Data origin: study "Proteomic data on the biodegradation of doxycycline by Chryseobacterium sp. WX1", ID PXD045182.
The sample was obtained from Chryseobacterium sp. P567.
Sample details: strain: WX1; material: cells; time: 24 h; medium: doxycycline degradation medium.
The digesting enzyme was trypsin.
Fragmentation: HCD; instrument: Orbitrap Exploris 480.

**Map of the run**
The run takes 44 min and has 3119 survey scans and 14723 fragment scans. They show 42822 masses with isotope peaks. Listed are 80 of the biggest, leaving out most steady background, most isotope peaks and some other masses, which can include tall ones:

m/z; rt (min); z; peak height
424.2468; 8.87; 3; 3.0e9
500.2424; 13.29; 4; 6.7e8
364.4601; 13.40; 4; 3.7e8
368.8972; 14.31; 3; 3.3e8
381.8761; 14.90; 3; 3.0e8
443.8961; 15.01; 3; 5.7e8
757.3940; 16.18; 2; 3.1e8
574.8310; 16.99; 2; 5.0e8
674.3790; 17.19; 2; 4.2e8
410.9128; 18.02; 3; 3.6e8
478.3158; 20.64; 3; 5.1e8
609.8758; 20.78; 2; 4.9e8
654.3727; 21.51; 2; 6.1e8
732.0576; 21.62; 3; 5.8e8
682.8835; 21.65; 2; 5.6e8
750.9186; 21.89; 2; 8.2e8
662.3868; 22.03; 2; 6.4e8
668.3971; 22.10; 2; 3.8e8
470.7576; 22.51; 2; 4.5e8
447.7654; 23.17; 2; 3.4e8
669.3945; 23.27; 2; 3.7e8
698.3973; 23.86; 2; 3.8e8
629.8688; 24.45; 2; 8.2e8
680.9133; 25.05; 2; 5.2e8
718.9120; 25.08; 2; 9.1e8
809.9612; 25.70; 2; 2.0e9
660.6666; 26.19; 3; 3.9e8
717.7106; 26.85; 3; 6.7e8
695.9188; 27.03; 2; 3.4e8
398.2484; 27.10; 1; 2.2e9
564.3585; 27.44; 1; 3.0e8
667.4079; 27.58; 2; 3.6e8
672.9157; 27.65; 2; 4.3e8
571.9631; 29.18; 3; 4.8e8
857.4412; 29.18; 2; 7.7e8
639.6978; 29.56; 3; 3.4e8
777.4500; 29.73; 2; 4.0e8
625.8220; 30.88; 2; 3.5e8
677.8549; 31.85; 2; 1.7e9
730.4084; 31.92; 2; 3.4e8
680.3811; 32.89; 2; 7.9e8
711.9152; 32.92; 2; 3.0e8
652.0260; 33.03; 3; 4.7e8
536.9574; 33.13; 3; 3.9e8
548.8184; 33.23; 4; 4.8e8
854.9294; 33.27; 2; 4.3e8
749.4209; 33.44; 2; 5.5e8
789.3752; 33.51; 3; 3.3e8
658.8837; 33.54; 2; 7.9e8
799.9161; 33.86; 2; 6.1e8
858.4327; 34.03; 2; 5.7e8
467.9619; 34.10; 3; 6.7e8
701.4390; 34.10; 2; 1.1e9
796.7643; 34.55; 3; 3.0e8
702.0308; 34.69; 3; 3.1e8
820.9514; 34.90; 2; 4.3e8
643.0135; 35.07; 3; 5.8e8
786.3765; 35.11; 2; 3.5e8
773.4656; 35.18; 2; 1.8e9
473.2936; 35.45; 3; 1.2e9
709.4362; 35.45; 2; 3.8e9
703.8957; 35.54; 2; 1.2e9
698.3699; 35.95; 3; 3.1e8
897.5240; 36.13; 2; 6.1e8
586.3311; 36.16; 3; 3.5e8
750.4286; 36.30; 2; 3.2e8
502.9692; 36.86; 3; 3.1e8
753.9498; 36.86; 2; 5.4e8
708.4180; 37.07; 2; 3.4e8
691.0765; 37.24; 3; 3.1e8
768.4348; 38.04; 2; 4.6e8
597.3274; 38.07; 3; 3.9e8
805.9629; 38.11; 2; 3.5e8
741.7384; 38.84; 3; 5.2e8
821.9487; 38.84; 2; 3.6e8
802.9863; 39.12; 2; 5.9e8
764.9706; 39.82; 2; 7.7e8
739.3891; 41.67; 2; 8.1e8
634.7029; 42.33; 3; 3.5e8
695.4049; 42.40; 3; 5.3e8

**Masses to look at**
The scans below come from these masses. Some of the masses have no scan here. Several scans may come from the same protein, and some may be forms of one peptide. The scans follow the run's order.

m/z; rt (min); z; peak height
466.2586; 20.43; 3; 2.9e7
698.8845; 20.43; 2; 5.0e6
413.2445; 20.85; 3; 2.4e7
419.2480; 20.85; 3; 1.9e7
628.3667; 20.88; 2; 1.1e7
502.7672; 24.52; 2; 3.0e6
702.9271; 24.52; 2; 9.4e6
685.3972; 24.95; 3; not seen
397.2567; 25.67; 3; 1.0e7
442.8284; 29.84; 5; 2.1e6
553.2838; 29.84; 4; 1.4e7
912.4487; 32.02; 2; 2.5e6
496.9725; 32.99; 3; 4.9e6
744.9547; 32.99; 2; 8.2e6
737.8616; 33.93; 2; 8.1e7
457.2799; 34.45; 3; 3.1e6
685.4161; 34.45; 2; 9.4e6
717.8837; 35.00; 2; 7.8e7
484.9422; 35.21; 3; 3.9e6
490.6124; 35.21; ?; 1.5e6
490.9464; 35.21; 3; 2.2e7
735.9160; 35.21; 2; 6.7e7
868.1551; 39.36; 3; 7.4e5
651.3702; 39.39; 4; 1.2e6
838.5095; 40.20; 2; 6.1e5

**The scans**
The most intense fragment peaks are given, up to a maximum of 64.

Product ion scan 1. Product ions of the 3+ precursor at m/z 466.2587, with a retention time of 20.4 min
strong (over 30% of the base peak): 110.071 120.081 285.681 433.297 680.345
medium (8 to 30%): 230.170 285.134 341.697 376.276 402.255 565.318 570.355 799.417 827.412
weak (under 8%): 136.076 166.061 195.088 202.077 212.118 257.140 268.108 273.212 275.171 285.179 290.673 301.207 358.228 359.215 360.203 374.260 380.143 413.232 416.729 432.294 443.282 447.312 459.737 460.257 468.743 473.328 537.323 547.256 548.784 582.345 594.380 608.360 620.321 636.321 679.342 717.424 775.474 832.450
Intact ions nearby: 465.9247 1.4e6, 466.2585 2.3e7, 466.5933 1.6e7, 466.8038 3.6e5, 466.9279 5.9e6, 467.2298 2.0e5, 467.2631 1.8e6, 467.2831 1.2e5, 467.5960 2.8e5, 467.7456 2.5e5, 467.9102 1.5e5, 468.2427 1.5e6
Ions assigned: {"y1": 376.276, "y2": 433.297, "y3": 570.355, "y3²⁺": 285.681, "y4": 717.424, "y4²⁺": 359.215, "y5": 832.450, "y5²⁺": 416.729, "y7²⁺": 548.784, "b1": 301.207, "b2": 402.255, "b3": 565.318, "b4": 680.345, "b5": 827.412, "a1": 273.212, "a2": 374.260, "a3": 537.323, "a5": 799.417, "parent-H2O³⁺": 460.257, "internal HG": 195.088, "internal FH-CO": 257.140, "internal FH": 285.134, "internal TYD": 380.143, "immonium H": 110.071, "immonium F": 120.081, "immonium Y": 136.076, "cleaved tag": 230.170}
Match: (tmt)-ATYDFHGK(tmt) 99%

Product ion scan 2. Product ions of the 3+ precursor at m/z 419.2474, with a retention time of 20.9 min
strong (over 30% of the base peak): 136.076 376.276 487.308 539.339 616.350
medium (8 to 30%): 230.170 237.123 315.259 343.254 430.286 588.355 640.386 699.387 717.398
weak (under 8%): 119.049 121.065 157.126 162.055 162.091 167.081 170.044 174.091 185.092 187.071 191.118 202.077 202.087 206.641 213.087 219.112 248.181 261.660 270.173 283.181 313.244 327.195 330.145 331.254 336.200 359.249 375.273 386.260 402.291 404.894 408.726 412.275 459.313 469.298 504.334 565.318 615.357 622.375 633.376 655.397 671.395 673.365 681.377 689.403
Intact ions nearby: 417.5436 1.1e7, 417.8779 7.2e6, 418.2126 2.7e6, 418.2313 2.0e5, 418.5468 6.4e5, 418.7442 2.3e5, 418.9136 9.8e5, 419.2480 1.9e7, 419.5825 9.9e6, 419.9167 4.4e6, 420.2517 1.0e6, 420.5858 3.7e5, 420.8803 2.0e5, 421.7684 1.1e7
Ions assigned: {"y1": 376.276, "y2": 539.339, "y2²⁺": 270.173, "y3": 640.386, "b1": 343.254, "b2": 430.286, "b3": 487.308, "b4": 616.350, "b5": 717.398, "y1-NH3": 359.249, "y2-NH3²⁺": 261.660, "y3-H2O": 622.375, "b2-H2O": 412.275, "b3-H2O": 469.298, "b5-H2O": 699.387, "a1": 315.259, "a2": 402.291, "a3": 459.313, "a4": 588.355, "a5": 689.403, "internal GE": 187.071, "immonium Y": 136.076, "cleaved tag": 230.170}
Match: (tmt)-ISGETYK(tmt) 99%

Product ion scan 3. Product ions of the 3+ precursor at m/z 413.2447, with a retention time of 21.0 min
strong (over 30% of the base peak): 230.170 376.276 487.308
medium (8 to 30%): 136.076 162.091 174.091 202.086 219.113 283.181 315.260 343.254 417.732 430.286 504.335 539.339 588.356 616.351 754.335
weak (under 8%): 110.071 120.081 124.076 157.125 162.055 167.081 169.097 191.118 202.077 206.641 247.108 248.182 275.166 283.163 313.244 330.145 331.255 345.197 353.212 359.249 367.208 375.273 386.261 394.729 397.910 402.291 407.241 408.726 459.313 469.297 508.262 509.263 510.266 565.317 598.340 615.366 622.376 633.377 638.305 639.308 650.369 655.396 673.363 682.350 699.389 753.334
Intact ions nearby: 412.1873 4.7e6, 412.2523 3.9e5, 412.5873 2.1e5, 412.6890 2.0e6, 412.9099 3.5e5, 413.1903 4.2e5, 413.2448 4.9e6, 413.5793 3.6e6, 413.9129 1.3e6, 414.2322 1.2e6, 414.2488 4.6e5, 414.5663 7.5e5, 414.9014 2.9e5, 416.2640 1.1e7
Compared with scan 2, this peptide measures about 18.01 Da lighter. The peaks in common include that scan's b1, b2, b3, b4, y1 and y2. Moved by the same mass: that scan's b5 to 699.389, y3 to 622.376.
Ions assigned: {"y1": 376.276, "y2": 539.339, "y3": 622.376, "b1": 343.254, "b2": 430.286, "b3": 487.308, "b4": 616.351, "b5": 699.389, "y1-NH3": 359.249, "y4-H2O²⁺": 367.208, "b3-H2O": 469.297, "b4-H2O": 598.340, "a1": 315.260, "a2": 402.291, "a3": 459.313, "a4": 588.356, "parent-H2O³⁺": 407.241, "internal T(-h2o)Y-CO": 219.113, "internal T(-h2o)Y": 247.108, "immonium Y": 136.076, "cleaved tag": 230.170}
Match: (tmt)-ISGET(-h2o)YK(tmt) 90%

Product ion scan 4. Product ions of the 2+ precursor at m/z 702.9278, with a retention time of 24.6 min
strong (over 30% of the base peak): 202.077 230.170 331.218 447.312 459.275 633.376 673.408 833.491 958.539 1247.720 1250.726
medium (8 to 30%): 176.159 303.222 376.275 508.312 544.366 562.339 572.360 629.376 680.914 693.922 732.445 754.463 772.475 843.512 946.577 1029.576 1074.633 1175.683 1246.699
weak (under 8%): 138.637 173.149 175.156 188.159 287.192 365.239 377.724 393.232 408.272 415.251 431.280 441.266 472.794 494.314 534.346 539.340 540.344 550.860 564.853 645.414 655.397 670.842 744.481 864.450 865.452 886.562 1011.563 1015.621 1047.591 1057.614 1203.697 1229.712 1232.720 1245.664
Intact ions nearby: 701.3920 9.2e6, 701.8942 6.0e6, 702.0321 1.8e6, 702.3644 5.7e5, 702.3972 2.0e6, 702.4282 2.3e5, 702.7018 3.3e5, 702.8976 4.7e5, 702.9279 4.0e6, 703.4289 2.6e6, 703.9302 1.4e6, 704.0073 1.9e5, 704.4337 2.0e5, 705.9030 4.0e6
Ions assigned: {"y1": 376.275, "y2": 447.312, "y3": 562.339, "y4": 633.376, "y5": 732.445, "y6": 833.491, "y7": 946.577, "y8": 1074.633, "b1": 331.218, "b2": 459.275, "b3": 572.360, "b4": 673.408, "b5": 772.475, "b6": 843.512, "b7": 958.539, "b8": 1029.576, "y8-NH3": 1057.614, "b2-H2O": 441.266, "b4-H2O": 655.397, "b5-H2O": 754.463, "b8-H2O": 1011.563, "a1": 303.222, "a2": 431.280, "a3": 544.366, "a4": 645.414, "a5": 744.481, "parent-H2O²⁺": 693.922, "cleaved tag": 230.170}
Match: (tmt)-TQLTVADAK(tmt) 99%

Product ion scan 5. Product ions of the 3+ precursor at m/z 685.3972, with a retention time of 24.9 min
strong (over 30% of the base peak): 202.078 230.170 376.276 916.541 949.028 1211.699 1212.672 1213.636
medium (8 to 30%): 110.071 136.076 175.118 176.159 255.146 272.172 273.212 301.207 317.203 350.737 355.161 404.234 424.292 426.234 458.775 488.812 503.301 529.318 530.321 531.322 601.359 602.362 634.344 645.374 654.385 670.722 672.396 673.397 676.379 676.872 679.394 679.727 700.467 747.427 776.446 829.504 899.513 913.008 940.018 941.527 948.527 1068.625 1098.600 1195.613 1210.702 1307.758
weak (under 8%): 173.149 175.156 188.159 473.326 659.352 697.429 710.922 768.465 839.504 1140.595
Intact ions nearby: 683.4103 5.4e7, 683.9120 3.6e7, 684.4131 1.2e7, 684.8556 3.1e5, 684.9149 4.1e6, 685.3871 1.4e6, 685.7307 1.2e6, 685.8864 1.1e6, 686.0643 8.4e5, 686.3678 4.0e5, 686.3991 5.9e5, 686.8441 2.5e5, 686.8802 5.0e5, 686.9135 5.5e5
Ions assigned: {"y1": 376.276, "y3²⁺": 424.292, "y4²⁺": 488.812, "y7": 1307.758, "y7²⁺": 654.385, "y8²⁺": 710.922, "y9²⁺": 776.446, "b1": 317.203, "b2": 404.234, "b3": 503.301, "b4": 634.344, "b5": 747.427, "y7-H2O²⁺": 645.374, "parent-H2O³⁺": 679.394, "parent-NH3³⁺": 679.727, "cleaved tag": 230.170}
Match: (tmt)-SSVMITTEENK(tmt)K(tmt) 99%

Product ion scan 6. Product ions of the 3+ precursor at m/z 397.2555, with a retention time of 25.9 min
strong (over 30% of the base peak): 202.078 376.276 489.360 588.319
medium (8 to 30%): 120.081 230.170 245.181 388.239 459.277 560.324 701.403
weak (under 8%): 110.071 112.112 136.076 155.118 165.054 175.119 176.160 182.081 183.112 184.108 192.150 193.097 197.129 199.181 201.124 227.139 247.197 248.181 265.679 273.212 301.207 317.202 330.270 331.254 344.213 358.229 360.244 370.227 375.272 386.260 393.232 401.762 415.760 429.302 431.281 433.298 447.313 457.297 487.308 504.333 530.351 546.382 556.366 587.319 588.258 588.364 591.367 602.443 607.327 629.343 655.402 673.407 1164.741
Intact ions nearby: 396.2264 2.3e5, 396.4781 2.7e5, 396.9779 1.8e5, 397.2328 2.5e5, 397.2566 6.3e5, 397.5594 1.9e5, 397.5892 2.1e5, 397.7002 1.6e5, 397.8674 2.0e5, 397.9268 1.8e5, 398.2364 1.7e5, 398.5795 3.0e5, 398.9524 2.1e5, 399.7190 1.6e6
Ions assigned: {"y1": 376.276, "y2": 489.360, "y2²⁺": 245.181, "y3": 602.443, "y5²⁺": 401.762, "b1": 301.207, "b2": 388.239, "b3": 459.277, "b4": 588.319, "b5": 701.403, "b2-H2O": 370.227, "a1": 273.212, "a2": 360.244, "a3": 431.281, "a4": 560.324, "a5": 673.407, "cleaved tag": 230.170}
Match: (tmt)-ASAELIK(tmt) 80%; else something else 20%

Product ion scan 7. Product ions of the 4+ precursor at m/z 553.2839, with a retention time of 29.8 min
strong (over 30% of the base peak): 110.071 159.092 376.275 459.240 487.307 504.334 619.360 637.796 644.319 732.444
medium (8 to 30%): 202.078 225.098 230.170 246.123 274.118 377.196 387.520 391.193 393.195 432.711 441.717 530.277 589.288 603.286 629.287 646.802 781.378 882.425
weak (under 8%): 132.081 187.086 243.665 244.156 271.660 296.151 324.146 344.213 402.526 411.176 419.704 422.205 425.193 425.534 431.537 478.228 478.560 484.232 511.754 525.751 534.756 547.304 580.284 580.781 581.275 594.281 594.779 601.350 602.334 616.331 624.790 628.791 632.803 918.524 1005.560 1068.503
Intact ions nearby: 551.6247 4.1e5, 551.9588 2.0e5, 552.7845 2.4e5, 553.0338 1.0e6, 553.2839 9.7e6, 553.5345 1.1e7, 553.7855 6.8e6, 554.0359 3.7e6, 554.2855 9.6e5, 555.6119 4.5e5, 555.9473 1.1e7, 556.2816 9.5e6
Ions assigned: {"y1": 376.275, "y2": 504.334, "y3": 619.360, "y4": 732.444, "y5": 918.524, "y6": 1005.560, "b1": 344.213, "b2": 459.240, "b3": 530.277, "b4": 644.319, "b5": 781.378, "b5²⁺": 391.193, "b6": 882.425, "b6²⁺": 441.717, "b7": 1068.503, "b7²⁺": 534.756, "b8²⁺": 603.286, "b8³⁺": 402.526, "b9²⁺": 646.802, "b9³⁺": 431.537, "y2-NH3": 487.307, "y2-NH3²⁺": 244.156, "y3-H2O": 601.350, "y3-NH3": 602.334, "b6-H2O²⁺": 432.711, "b7-H2O²⁺": 525.751, "b8-H2O²⁺": 594.281, "b9-H2O²⁺": 637.796, "internal HS": 225.098, "internal SW-CO": 246.123, "internal SW": 274.118, "internal WH-CO": 296.151, "internal WH": 324.146, "internal WHS": 411.176, "internal HTW": 425.193, "immonium H": 110.071, "immonium W": 159.092, "cleaved tag": 230.170, "b8-H2O²⁺ isotope": 594.779}
Match: (tmt)-NDANHTWHSWLDQK(tmt) 99%

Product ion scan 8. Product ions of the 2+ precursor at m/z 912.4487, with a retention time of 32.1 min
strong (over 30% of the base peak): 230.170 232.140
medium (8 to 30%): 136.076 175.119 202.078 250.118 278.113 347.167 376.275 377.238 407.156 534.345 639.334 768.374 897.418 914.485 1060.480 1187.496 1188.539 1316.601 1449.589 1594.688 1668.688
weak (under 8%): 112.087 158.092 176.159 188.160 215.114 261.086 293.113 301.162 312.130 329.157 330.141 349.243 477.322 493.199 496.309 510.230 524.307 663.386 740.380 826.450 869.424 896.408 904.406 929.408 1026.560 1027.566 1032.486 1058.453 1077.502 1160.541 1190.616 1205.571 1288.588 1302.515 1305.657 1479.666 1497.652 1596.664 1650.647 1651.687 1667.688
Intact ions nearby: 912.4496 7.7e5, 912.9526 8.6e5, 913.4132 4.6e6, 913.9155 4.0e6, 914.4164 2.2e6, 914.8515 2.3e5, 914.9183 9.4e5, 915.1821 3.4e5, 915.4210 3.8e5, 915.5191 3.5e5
Ions assigned: {"y1": 376.275, "y2": 477.322, "y3": 534.345, "y4": 663.386, "y5": 826.450, "y7": 1026.560, "b2": 278.113, "b3": 407.156, "b2-NH3": 261.086, "a2": 250.118, "immonium Y": 136.076, "cleaved tag": 230.170, "y7 isotope": 1027.566}
Match: NYELDYISYEGTK(tmt) 95%

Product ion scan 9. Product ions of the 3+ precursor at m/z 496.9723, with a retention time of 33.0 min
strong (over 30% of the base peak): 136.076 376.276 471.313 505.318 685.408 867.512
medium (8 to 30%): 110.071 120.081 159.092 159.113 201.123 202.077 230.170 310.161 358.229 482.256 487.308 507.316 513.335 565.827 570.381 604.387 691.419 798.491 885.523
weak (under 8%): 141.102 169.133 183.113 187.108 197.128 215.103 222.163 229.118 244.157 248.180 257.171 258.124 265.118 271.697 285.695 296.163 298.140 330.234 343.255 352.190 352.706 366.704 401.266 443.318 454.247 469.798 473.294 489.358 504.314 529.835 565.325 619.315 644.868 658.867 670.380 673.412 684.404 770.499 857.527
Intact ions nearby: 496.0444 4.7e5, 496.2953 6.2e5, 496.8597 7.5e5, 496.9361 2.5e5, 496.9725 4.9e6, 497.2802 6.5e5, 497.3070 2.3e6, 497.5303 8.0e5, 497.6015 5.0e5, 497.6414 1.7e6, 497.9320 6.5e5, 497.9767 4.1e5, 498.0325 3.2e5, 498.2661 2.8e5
Ions assigned: {"y1": 376.276, "y2": 505.318, "y3": 604.387, "y4": 691.419, "b1": 358.229, "b2": 471.313, "b3": 570.381, "b4": 685.408, "b5": 798.491, "b6": 885.523, "y2-H2O": 487.308, "y2-H2O²⁺": 244.157, "y4-H2O": 673.412, "b6-H2O": 867.512, "a1": 330.234, "a2": 443.318, "a5": 770.499, "a6": 857.527, "internal SV-CO": 159.113, "internal LS-H2O": 183.113, "internal SV": 187.108, "internal LS": 201.123, "internal VD": 215.103, "internal DL": 229.118, "cleaved tag": 230.170}
Match: (tmt)-QIVDLSVEK(tmt) 99%

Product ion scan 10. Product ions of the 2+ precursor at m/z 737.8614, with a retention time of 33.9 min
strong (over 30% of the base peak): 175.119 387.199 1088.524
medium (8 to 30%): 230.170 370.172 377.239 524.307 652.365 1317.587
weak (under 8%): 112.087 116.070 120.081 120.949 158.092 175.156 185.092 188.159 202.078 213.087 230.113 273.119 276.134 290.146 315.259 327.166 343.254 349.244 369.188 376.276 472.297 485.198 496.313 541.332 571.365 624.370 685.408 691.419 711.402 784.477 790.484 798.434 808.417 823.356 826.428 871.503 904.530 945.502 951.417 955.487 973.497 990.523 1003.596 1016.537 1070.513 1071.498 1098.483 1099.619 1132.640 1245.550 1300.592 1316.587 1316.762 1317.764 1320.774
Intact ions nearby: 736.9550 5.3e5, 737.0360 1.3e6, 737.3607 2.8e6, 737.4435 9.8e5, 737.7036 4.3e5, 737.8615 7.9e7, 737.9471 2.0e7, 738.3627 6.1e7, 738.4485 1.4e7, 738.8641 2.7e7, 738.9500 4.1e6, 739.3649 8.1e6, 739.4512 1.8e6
Ions assigned: {"y1": 175.119, "y2": 290.146, "y3": 387.199, "y7": 823.356, "y8": 951.417, "y9": 1098.483, "b1": 377.239, "b2": 524.307, "b3": 652.365, "b5": 826.428, "b6": 973.497, "b7": 1088.524, "b9": 1300.592, "y1-NH3": 158.092, "y2-NH3": 273.119, "y3-H2O": 369.188, "y3-NH3": 370.172, "y4-NH3": 485.198, "b5-H2O": 808.417, "b6-H2O": 955.487, "b7-H2O": 1070.513, "b7-NH3": 1071.498, "a1": 349.244, "a2": 496.313, "a3": 624.370, "a5": 798.434, "a6": 945.502, "internal DP-CO": 185.092, "internal DP": 213.087, "internal FQ": 276.134, "immonium R-NH3": 112.087, "immonium F": 120.081, "cleaved tag": 230.170}
Match: (tmt)-FFQSSFDPDR 99%

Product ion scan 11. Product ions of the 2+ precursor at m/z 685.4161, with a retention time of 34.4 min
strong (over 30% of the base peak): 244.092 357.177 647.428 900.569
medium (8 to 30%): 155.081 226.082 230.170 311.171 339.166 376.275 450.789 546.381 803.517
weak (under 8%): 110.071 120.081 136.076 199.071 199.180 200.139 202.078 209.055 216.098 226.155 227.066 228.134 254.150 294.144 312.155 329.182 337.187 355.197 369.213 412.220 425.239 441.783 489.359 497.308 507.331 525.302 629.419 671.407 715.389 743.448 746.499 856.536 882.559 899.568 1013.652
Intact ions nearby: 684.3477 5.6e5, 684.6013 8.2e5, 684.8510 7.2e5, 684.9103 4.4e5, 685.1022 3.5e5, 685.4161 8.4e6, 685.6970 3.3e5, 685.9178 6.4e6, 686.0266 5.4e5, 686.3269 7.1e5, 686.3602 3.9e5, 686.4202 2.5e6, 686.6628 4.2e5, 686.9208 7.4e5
Ions assigned: {"y1": 376.275, "y2": 489.359, "y3": 546.381, "y4": 647.428, "y5": 746.499, "y6": 803.517, "y7": 900.569, "y7²⁺": 450.789, "y8": 1013.652, "y8²⁺": 507.331, "b2": 244.092, "b3": 357.177, "y4-H2O": 629.419, "y7-H2O": 882.559, "y7-H2O²⁺": 441.783, "b2-H2O": 226.082, "b2-NH3": 227.066, "b3-H2O": 339.166, "a2": 216.098, "a3": 329.182, "internal PG": 155.081, "internal NL-CO": 200.139, "internal NL": 228.134, "internal PGV": 254.150, "internal PGVT": 355.197, "internal PGVTG": 412.220, "internal PGVTGL": 525.302, "cleaved tag": 230.170}
Match: ENLLPGVTGLK(tmt) 99%

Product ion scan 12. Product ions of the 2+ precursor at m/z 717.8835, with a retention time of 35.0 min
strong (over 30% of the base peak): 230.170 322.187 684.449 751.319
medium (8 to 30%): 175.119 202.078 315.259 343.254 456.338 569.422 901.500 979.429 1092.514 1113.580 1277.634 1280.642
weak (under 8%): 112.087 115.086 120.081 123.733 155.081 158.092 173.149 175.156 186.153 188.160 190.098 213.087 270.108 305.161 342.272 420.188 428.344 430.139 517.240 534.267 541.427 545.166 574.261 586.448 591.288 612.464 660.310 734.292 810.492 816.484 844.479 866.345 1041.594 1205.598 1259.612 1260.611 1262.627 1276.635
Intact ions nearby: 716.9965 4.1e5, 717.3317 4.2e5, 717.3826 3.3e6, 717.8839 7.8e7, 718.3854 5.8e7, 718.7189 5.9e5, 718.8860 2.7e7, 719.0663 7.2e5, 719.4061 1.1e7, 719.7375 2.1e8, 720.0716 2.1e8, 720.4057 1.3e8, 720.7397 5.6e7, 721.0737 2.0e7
Ions assigned: {"y1": 175.119, "y2": 322.187, "y4": 534.267, "y5": 591.288, "y6": 751.319, "y7": 866.345, "y8": 979.429, "y9": 1092.514, "b1": 343.254, "b2": 456.338, "b3": 569.422, "b4": 684.449, "b5": 844.479, "b6": 901.500, "b8": 1113.580, "y1-NH3": 158.092, "y2-NH3": 305.161, "y3-NH3": 420.188, "y4-NH3": 517.240, "y5-NH3": 574.261, "y6-NH3": 734.292, "a1": 315.259, "a2": 428.344, "a3": 541.427, "a5": 816.484, "internal GP": 155.081, "internal PD": 213.087, "internal GPD": 270.108, "internal DC(cam)GP": 430.139, "immonium R-NH3": 112.087, "immonium F": 120.081, "cleaved tag": 230.170}
Match: (tmt)-ILIDC(cam)GPDFR 99%

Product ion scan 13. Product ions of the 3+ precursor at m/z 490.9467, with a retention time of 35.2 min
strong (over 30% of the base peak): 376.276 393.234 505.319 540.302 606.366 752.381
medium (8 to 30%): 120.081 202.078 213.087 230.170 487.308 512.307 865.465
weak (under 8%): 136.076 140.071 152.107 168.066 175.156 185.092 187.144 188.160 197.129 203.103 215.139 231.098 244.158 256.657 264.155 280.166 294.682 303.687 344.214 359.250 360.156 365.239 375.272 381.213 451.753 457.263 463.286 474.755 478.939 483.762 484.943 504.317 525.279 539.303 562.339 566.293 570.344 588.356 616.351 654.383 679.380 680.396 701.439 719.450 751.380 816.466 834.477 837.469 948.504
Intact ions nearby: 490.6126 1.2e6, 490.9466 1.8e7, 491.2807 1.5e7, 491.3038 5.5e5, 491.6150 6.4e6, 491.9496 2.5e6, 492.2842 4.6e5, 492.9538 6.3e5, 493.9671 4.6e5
Ions assigned: {"y1": 376.276, "y2": 505.319, "y3": 606.366, "y3²⁺": 303.687, "y4": 719.450, "y5": 834.477, "b1": 393.234, "b2": 540.302, "b4": 752.381, "b5": 865.465, "y1-NH3": 359.250, "y2-H2O": 487.308, "y2-H2O²⁺": 244.158, "y3-H2O": 588.356, "y3-H2O²⁺": 294.682, "y4-H2O": 701.439, "y5-H2O": 816.466, "y6-H2O²⁺": 457.263, "b6-H2O": 948.504, "a1": 365.239, "a2": 512.307, "a5": 837.469, "parent-H2O³⁺": 484.943, "internal PD-CO": 185.092, "internal LT-CO": 187.144, "internal LT-H2O": 197.129, "internal TE-CO": 203.103, "internal PD": 213.087, "internal LT": 215.139, "internal TE": 231.098, "internal FPD": 360.156, "immonium F": 120.081, "immonium Y": 136.076, "cleaved tag": 230.170}
Match: (tmt)-YFPDLTEK(tmt) 99%

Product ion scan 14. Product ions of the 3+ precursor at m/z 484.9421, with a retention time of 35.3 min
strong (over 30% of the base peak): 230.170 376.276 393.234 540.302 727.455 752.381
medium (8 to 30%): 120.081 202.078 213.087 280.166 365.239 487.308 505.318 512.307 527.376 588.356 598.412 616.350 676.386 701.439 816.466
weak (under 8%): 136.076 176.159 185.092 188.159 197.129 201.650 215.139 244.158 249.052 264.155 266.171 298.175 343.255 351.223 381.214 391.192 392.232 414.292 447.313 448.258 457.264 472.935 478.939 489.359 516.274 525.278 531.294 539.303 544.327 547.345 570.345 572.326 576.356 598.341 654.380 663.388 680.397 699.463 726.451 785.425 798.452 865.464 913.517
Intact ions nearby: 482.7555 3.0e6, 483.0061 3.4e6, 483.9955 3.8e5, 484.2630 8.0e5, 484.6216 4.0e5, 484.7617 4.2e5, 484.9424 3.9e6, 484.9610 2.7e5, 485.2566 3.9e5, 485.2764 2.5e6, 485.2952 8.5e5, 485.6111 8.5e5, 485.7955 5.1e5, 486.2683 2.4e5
Compared with scan 13, the neutral mass is about 18.01 Da lighter. Shared peaks include that scan's b1, b2, b4, b5, y1 and y2. Moved by the same mass: scan 13's y3 to 588.356, y4 to 701.439, y5 to 816.466.
Ions assigned: {"y1": 376.276, "y2": 505.318, "y3": 588.356, "y4": 701.439, "y4²⁺": 351.223, "y5": 816.466, "y6": 913.517, "y6²⁺": 457.264, "b1": 393.234, "b2": 540.302, "b4": 752.381, "b5": 865.464, "y2-H2O": 487.308, "y2-H2O²⁺": 244.158, "y3-H2O": 570.345, "y5-H2O": 798.452, "y6-H2O²⁺": 448.258, "a1": 365.239, "a2": 512.307, "parent-H2O³⁺": 478.939, "internal PD-CO": 185.092, "internal LT(-h2o)": 197.129, "internal PD": 213.087, "immonium F": 120.081, "immonium Y": 136.076, "cleaved tag": 230.170}
Match: (tmt)-YFPDLT(-h2o)EK(tmt) 85%; else something else 15%

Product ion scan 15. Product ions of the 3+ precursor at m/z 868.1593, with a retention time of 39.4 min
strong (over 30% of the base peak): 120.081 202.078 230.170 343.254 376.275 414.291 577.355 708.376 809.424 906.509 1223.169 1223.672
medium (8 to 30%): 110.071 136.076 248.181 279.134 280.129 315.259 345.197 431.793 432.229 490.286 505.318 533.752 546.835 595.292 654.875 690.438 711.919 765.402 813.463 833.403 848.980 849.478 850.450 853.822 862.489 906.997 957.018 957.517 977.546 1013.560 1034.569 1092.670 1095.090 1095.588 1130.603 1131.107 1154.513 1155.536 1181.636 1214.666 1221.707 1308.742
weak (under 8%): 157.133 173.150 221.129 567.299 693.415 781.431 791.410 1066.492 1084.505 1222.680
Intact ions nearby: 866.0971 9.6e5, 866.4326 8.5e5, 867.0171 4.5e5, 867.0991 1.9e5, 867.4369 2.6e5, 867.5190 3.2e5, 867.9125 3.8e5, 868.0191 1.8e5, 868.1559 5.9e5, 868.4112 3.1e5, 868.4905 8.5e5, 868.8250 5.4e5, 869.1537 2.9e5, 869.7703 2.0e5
Ions assigned: {"y1": 376.275, "y2": 505.318, "y3²⁺": 431.793, "y5": 1092.670, "y5²⁺": 546.835, "y6": 1221.707, "y7": 1308.742, "y7²⁺": 654.875, "y10²⁺": 813.463, "y11²⁺": 848.980, "y13²⁺": 957.018, "y14²⁺": 1013.560, "y15²⁺": 1095.090, "y16²⁺": 1130.603, "b1": 343.254, "b2": 414.291, "b3": 577.355, "b4": 690.438, "b6": 906.509, "b7": 977.546, "b8": 1034.569, "b9": 1181.636, "a1": 315.259, "parent-NH3³⁺": 862.489, "immonium F": 120.081, "immonium Y": 136.076, "cleaved tag": 230.170, "y11²⁺ isotope": 849.478, "y13²⁺ isotope": 957.517, "y15²⁺ isotope": 1095.588, "y16²⁺ isotope": 1131.107}
Match: (tmt)-LAYITDAGFISETEK(tmt)EK(tmt) 99%

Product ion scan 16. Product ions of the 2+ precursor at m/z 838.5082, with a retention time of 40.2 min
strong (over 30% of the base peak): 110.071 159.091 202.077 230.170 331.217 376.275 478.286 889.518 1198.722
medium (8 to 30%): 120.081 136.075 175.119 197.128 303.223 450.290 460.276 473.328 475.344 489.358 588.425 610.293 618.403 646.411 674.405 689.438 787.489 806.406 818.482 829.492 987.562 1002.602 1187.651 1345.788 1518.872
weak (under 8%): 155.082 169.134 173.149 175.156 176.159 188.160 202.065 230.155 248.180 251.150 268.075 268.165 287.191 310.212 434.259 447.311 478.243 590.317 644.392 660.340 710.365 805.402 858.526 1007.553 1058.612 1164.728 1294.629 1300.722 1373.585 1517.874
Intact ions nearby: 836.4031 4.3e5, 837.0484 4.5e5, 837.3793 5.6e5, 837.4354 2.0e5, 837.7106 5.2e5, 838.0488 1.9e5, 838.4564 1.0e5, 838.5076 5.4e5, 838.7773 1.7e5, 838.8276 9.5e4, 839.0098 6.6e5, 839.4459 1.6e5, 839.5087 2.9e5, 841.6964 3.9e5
Ions assigned: {"y1": 376.275, "y2": 489.358, "y3": 618.403, "y4": 689.438, "y5": 818.482, "y6": 889.518, "y7": 1002.602, "y9": 1198.722, "y10": 1345.788, "b1": 331.217, "b2": 478.286, "b4": 674.405, "b5": 787.489, "b6": 858.526, "b7": 987.562, "b8": 1058.612, "b9": 1187.651, "b10": 1300.722, "b2-H2O": 460.276, "a1": 303.223, "a2": 450.290, "a4": 646.411, "parent-H2O²⁺": 829.492, "internal PV-CO": 169.134, "internal PV": 197.128, "internal PVI": 310.212, "immonium F": 120.081, "cleaved tag": 230.170}
Match: (tmt)-TFPVIAQ(deam)AELK(tmt) 99%

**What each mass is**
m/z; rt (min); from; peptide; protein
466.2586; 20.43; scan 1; (tmt)-ATYDFHGK(tmt); Cytochrome C biogenesis protein CcsB (A0A411DTT0)
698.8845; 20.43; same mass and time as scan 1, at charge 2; (tmt)-ATYDFHGK(tmt); Cytochrome C biogenesis protein CcsB (A0A411DTT0)
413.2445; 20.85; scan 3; (tmt)-ISGET(-h2o)YK(tmt); Hydrogenase (A0A1Z3W6N2)
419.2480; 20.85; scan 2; (tmt)-ISGETYK(tmt); Hydrogenase (A0A1Z3W6N2)
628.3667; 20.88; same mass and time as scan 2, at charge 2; (tmt)-ISGETYK(tmt); Hydrogenase (A0A1Z3W6N2)
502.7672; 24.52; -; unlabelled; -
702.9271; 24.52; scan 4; (tmt)-TQLTVADAK(tmt); ndk
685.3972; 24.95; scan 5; (tmt)-SSVMITTEENK(tmt)K(tmt); MBL fold metallo-hydrolase (A0AAD0Z0Q2)
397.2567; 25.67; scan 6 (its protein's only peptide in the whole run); (tmt)-ASAELIK(tmt) (uncertain); apt, if the peptide is right (rests on one peptide)
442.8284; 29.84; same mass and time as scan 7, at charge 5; (tmt)-NDANHTWHSWLDQK(tmt); Cytochrome C biogenesis protein CcsB (A0A411DTT0)
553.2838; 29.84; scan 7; (tmt)-NDANHTWHSWLDQK(tmt); Cytochrome C biogenesis protein CcsB (A0A411DTT0)
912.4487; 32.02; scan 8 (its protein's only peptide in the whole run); NYELDYISYEGTK(tmt); S9 family peptidase (A0A411DM74) (rests on one peptide)
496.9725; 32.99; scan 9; (tmt)-QIVDLSVEK(tmt); Cytochrome C biogenesis protein CcsB (A0A411DTT0)
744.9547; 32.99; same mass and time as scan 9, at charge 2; (tmt)-QIVDLSVEK(tmt); Cytochrome C biogenesis protein CcsB (A0A411DTT0)
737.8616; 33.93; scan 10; (tmt)-FFQSSFDPDR; Cytochrome C biogenesis protein CcsB (A0A411DTT0)
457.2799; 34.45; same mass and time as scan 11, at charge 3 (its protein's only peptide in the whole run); ENLLPGVTGLK(tmt); glutaryl-CoA dehydrogenase (ETF) (A0A411DTB2) (rests on one peptide)
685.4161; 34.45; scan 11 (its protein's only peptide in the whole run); ENLLPGVTGLK(tmt); glutaryl-CoA dehydrogenase (ETF) (A0A411DTB2) (rests on one peptide)
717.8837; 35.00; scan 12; (tmt)-ILIDC(cam)GPDFR; MBL fold metallo-hydrolase (A0AAD0Z0Q2)
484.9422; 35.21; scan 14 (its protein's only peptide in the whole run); (tmt)-YFPDLT(-h2o)EK(tmt); rsmG (rests on one peptide)
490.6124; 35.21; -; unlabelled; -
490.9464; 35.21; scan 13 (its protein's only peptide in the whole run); (tmt)-YFPDLTEK(tmt); rsmG (rests on one peptide)
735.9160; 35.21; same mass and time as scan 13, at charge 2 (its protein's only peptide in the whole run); (tmt)-YFPDLTEK(tmt); rsmG (rests on one peptide)
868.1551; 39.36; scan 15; (tmt)-LAYITDAGFISETEK(tmt)EK(tmt); MBL fold metallo-hydrolase (A0AAD0Z0Q2)
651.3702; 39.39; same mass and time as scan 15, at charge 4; (tmt)-LAYITDAGFISETEK(tmt)EK(tmt); MBL fold metallo-hydrolase (A0AAD0Z0Q2)
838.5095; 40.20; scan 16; (tmt)-TFPVIAQ(deam)AELK(tmt); Hydrogenase (A0A1Z3W6N2)

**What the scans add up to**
- Scans 1, 7, 9 and 10: 4 peptides of Cytochrome C biogenesis protein CcsB (EU348_22100, A0A411DTT0, Chryseobacterium indologenes). These scans cover residues 151-158, 313-321, 401-410 and 701-714 of its 1089 residues.
- Scans 2, 3 and 16: 2 peptides of Hydrogenase (EG352_15725, A0A1Z3W6N2, Chryseobacterium indologenes). These scans cover residues 436-446 and 451-457 of its 465 residues.
- Scans 5, 12 and 15: 3 peptides of MBL fold metallo-hydrolase (EG352_21405, A0AAD0Z0Q2, Chryseobacterium indologenes). These scans cover residues 36-57 and 166-182 of its 255 residues.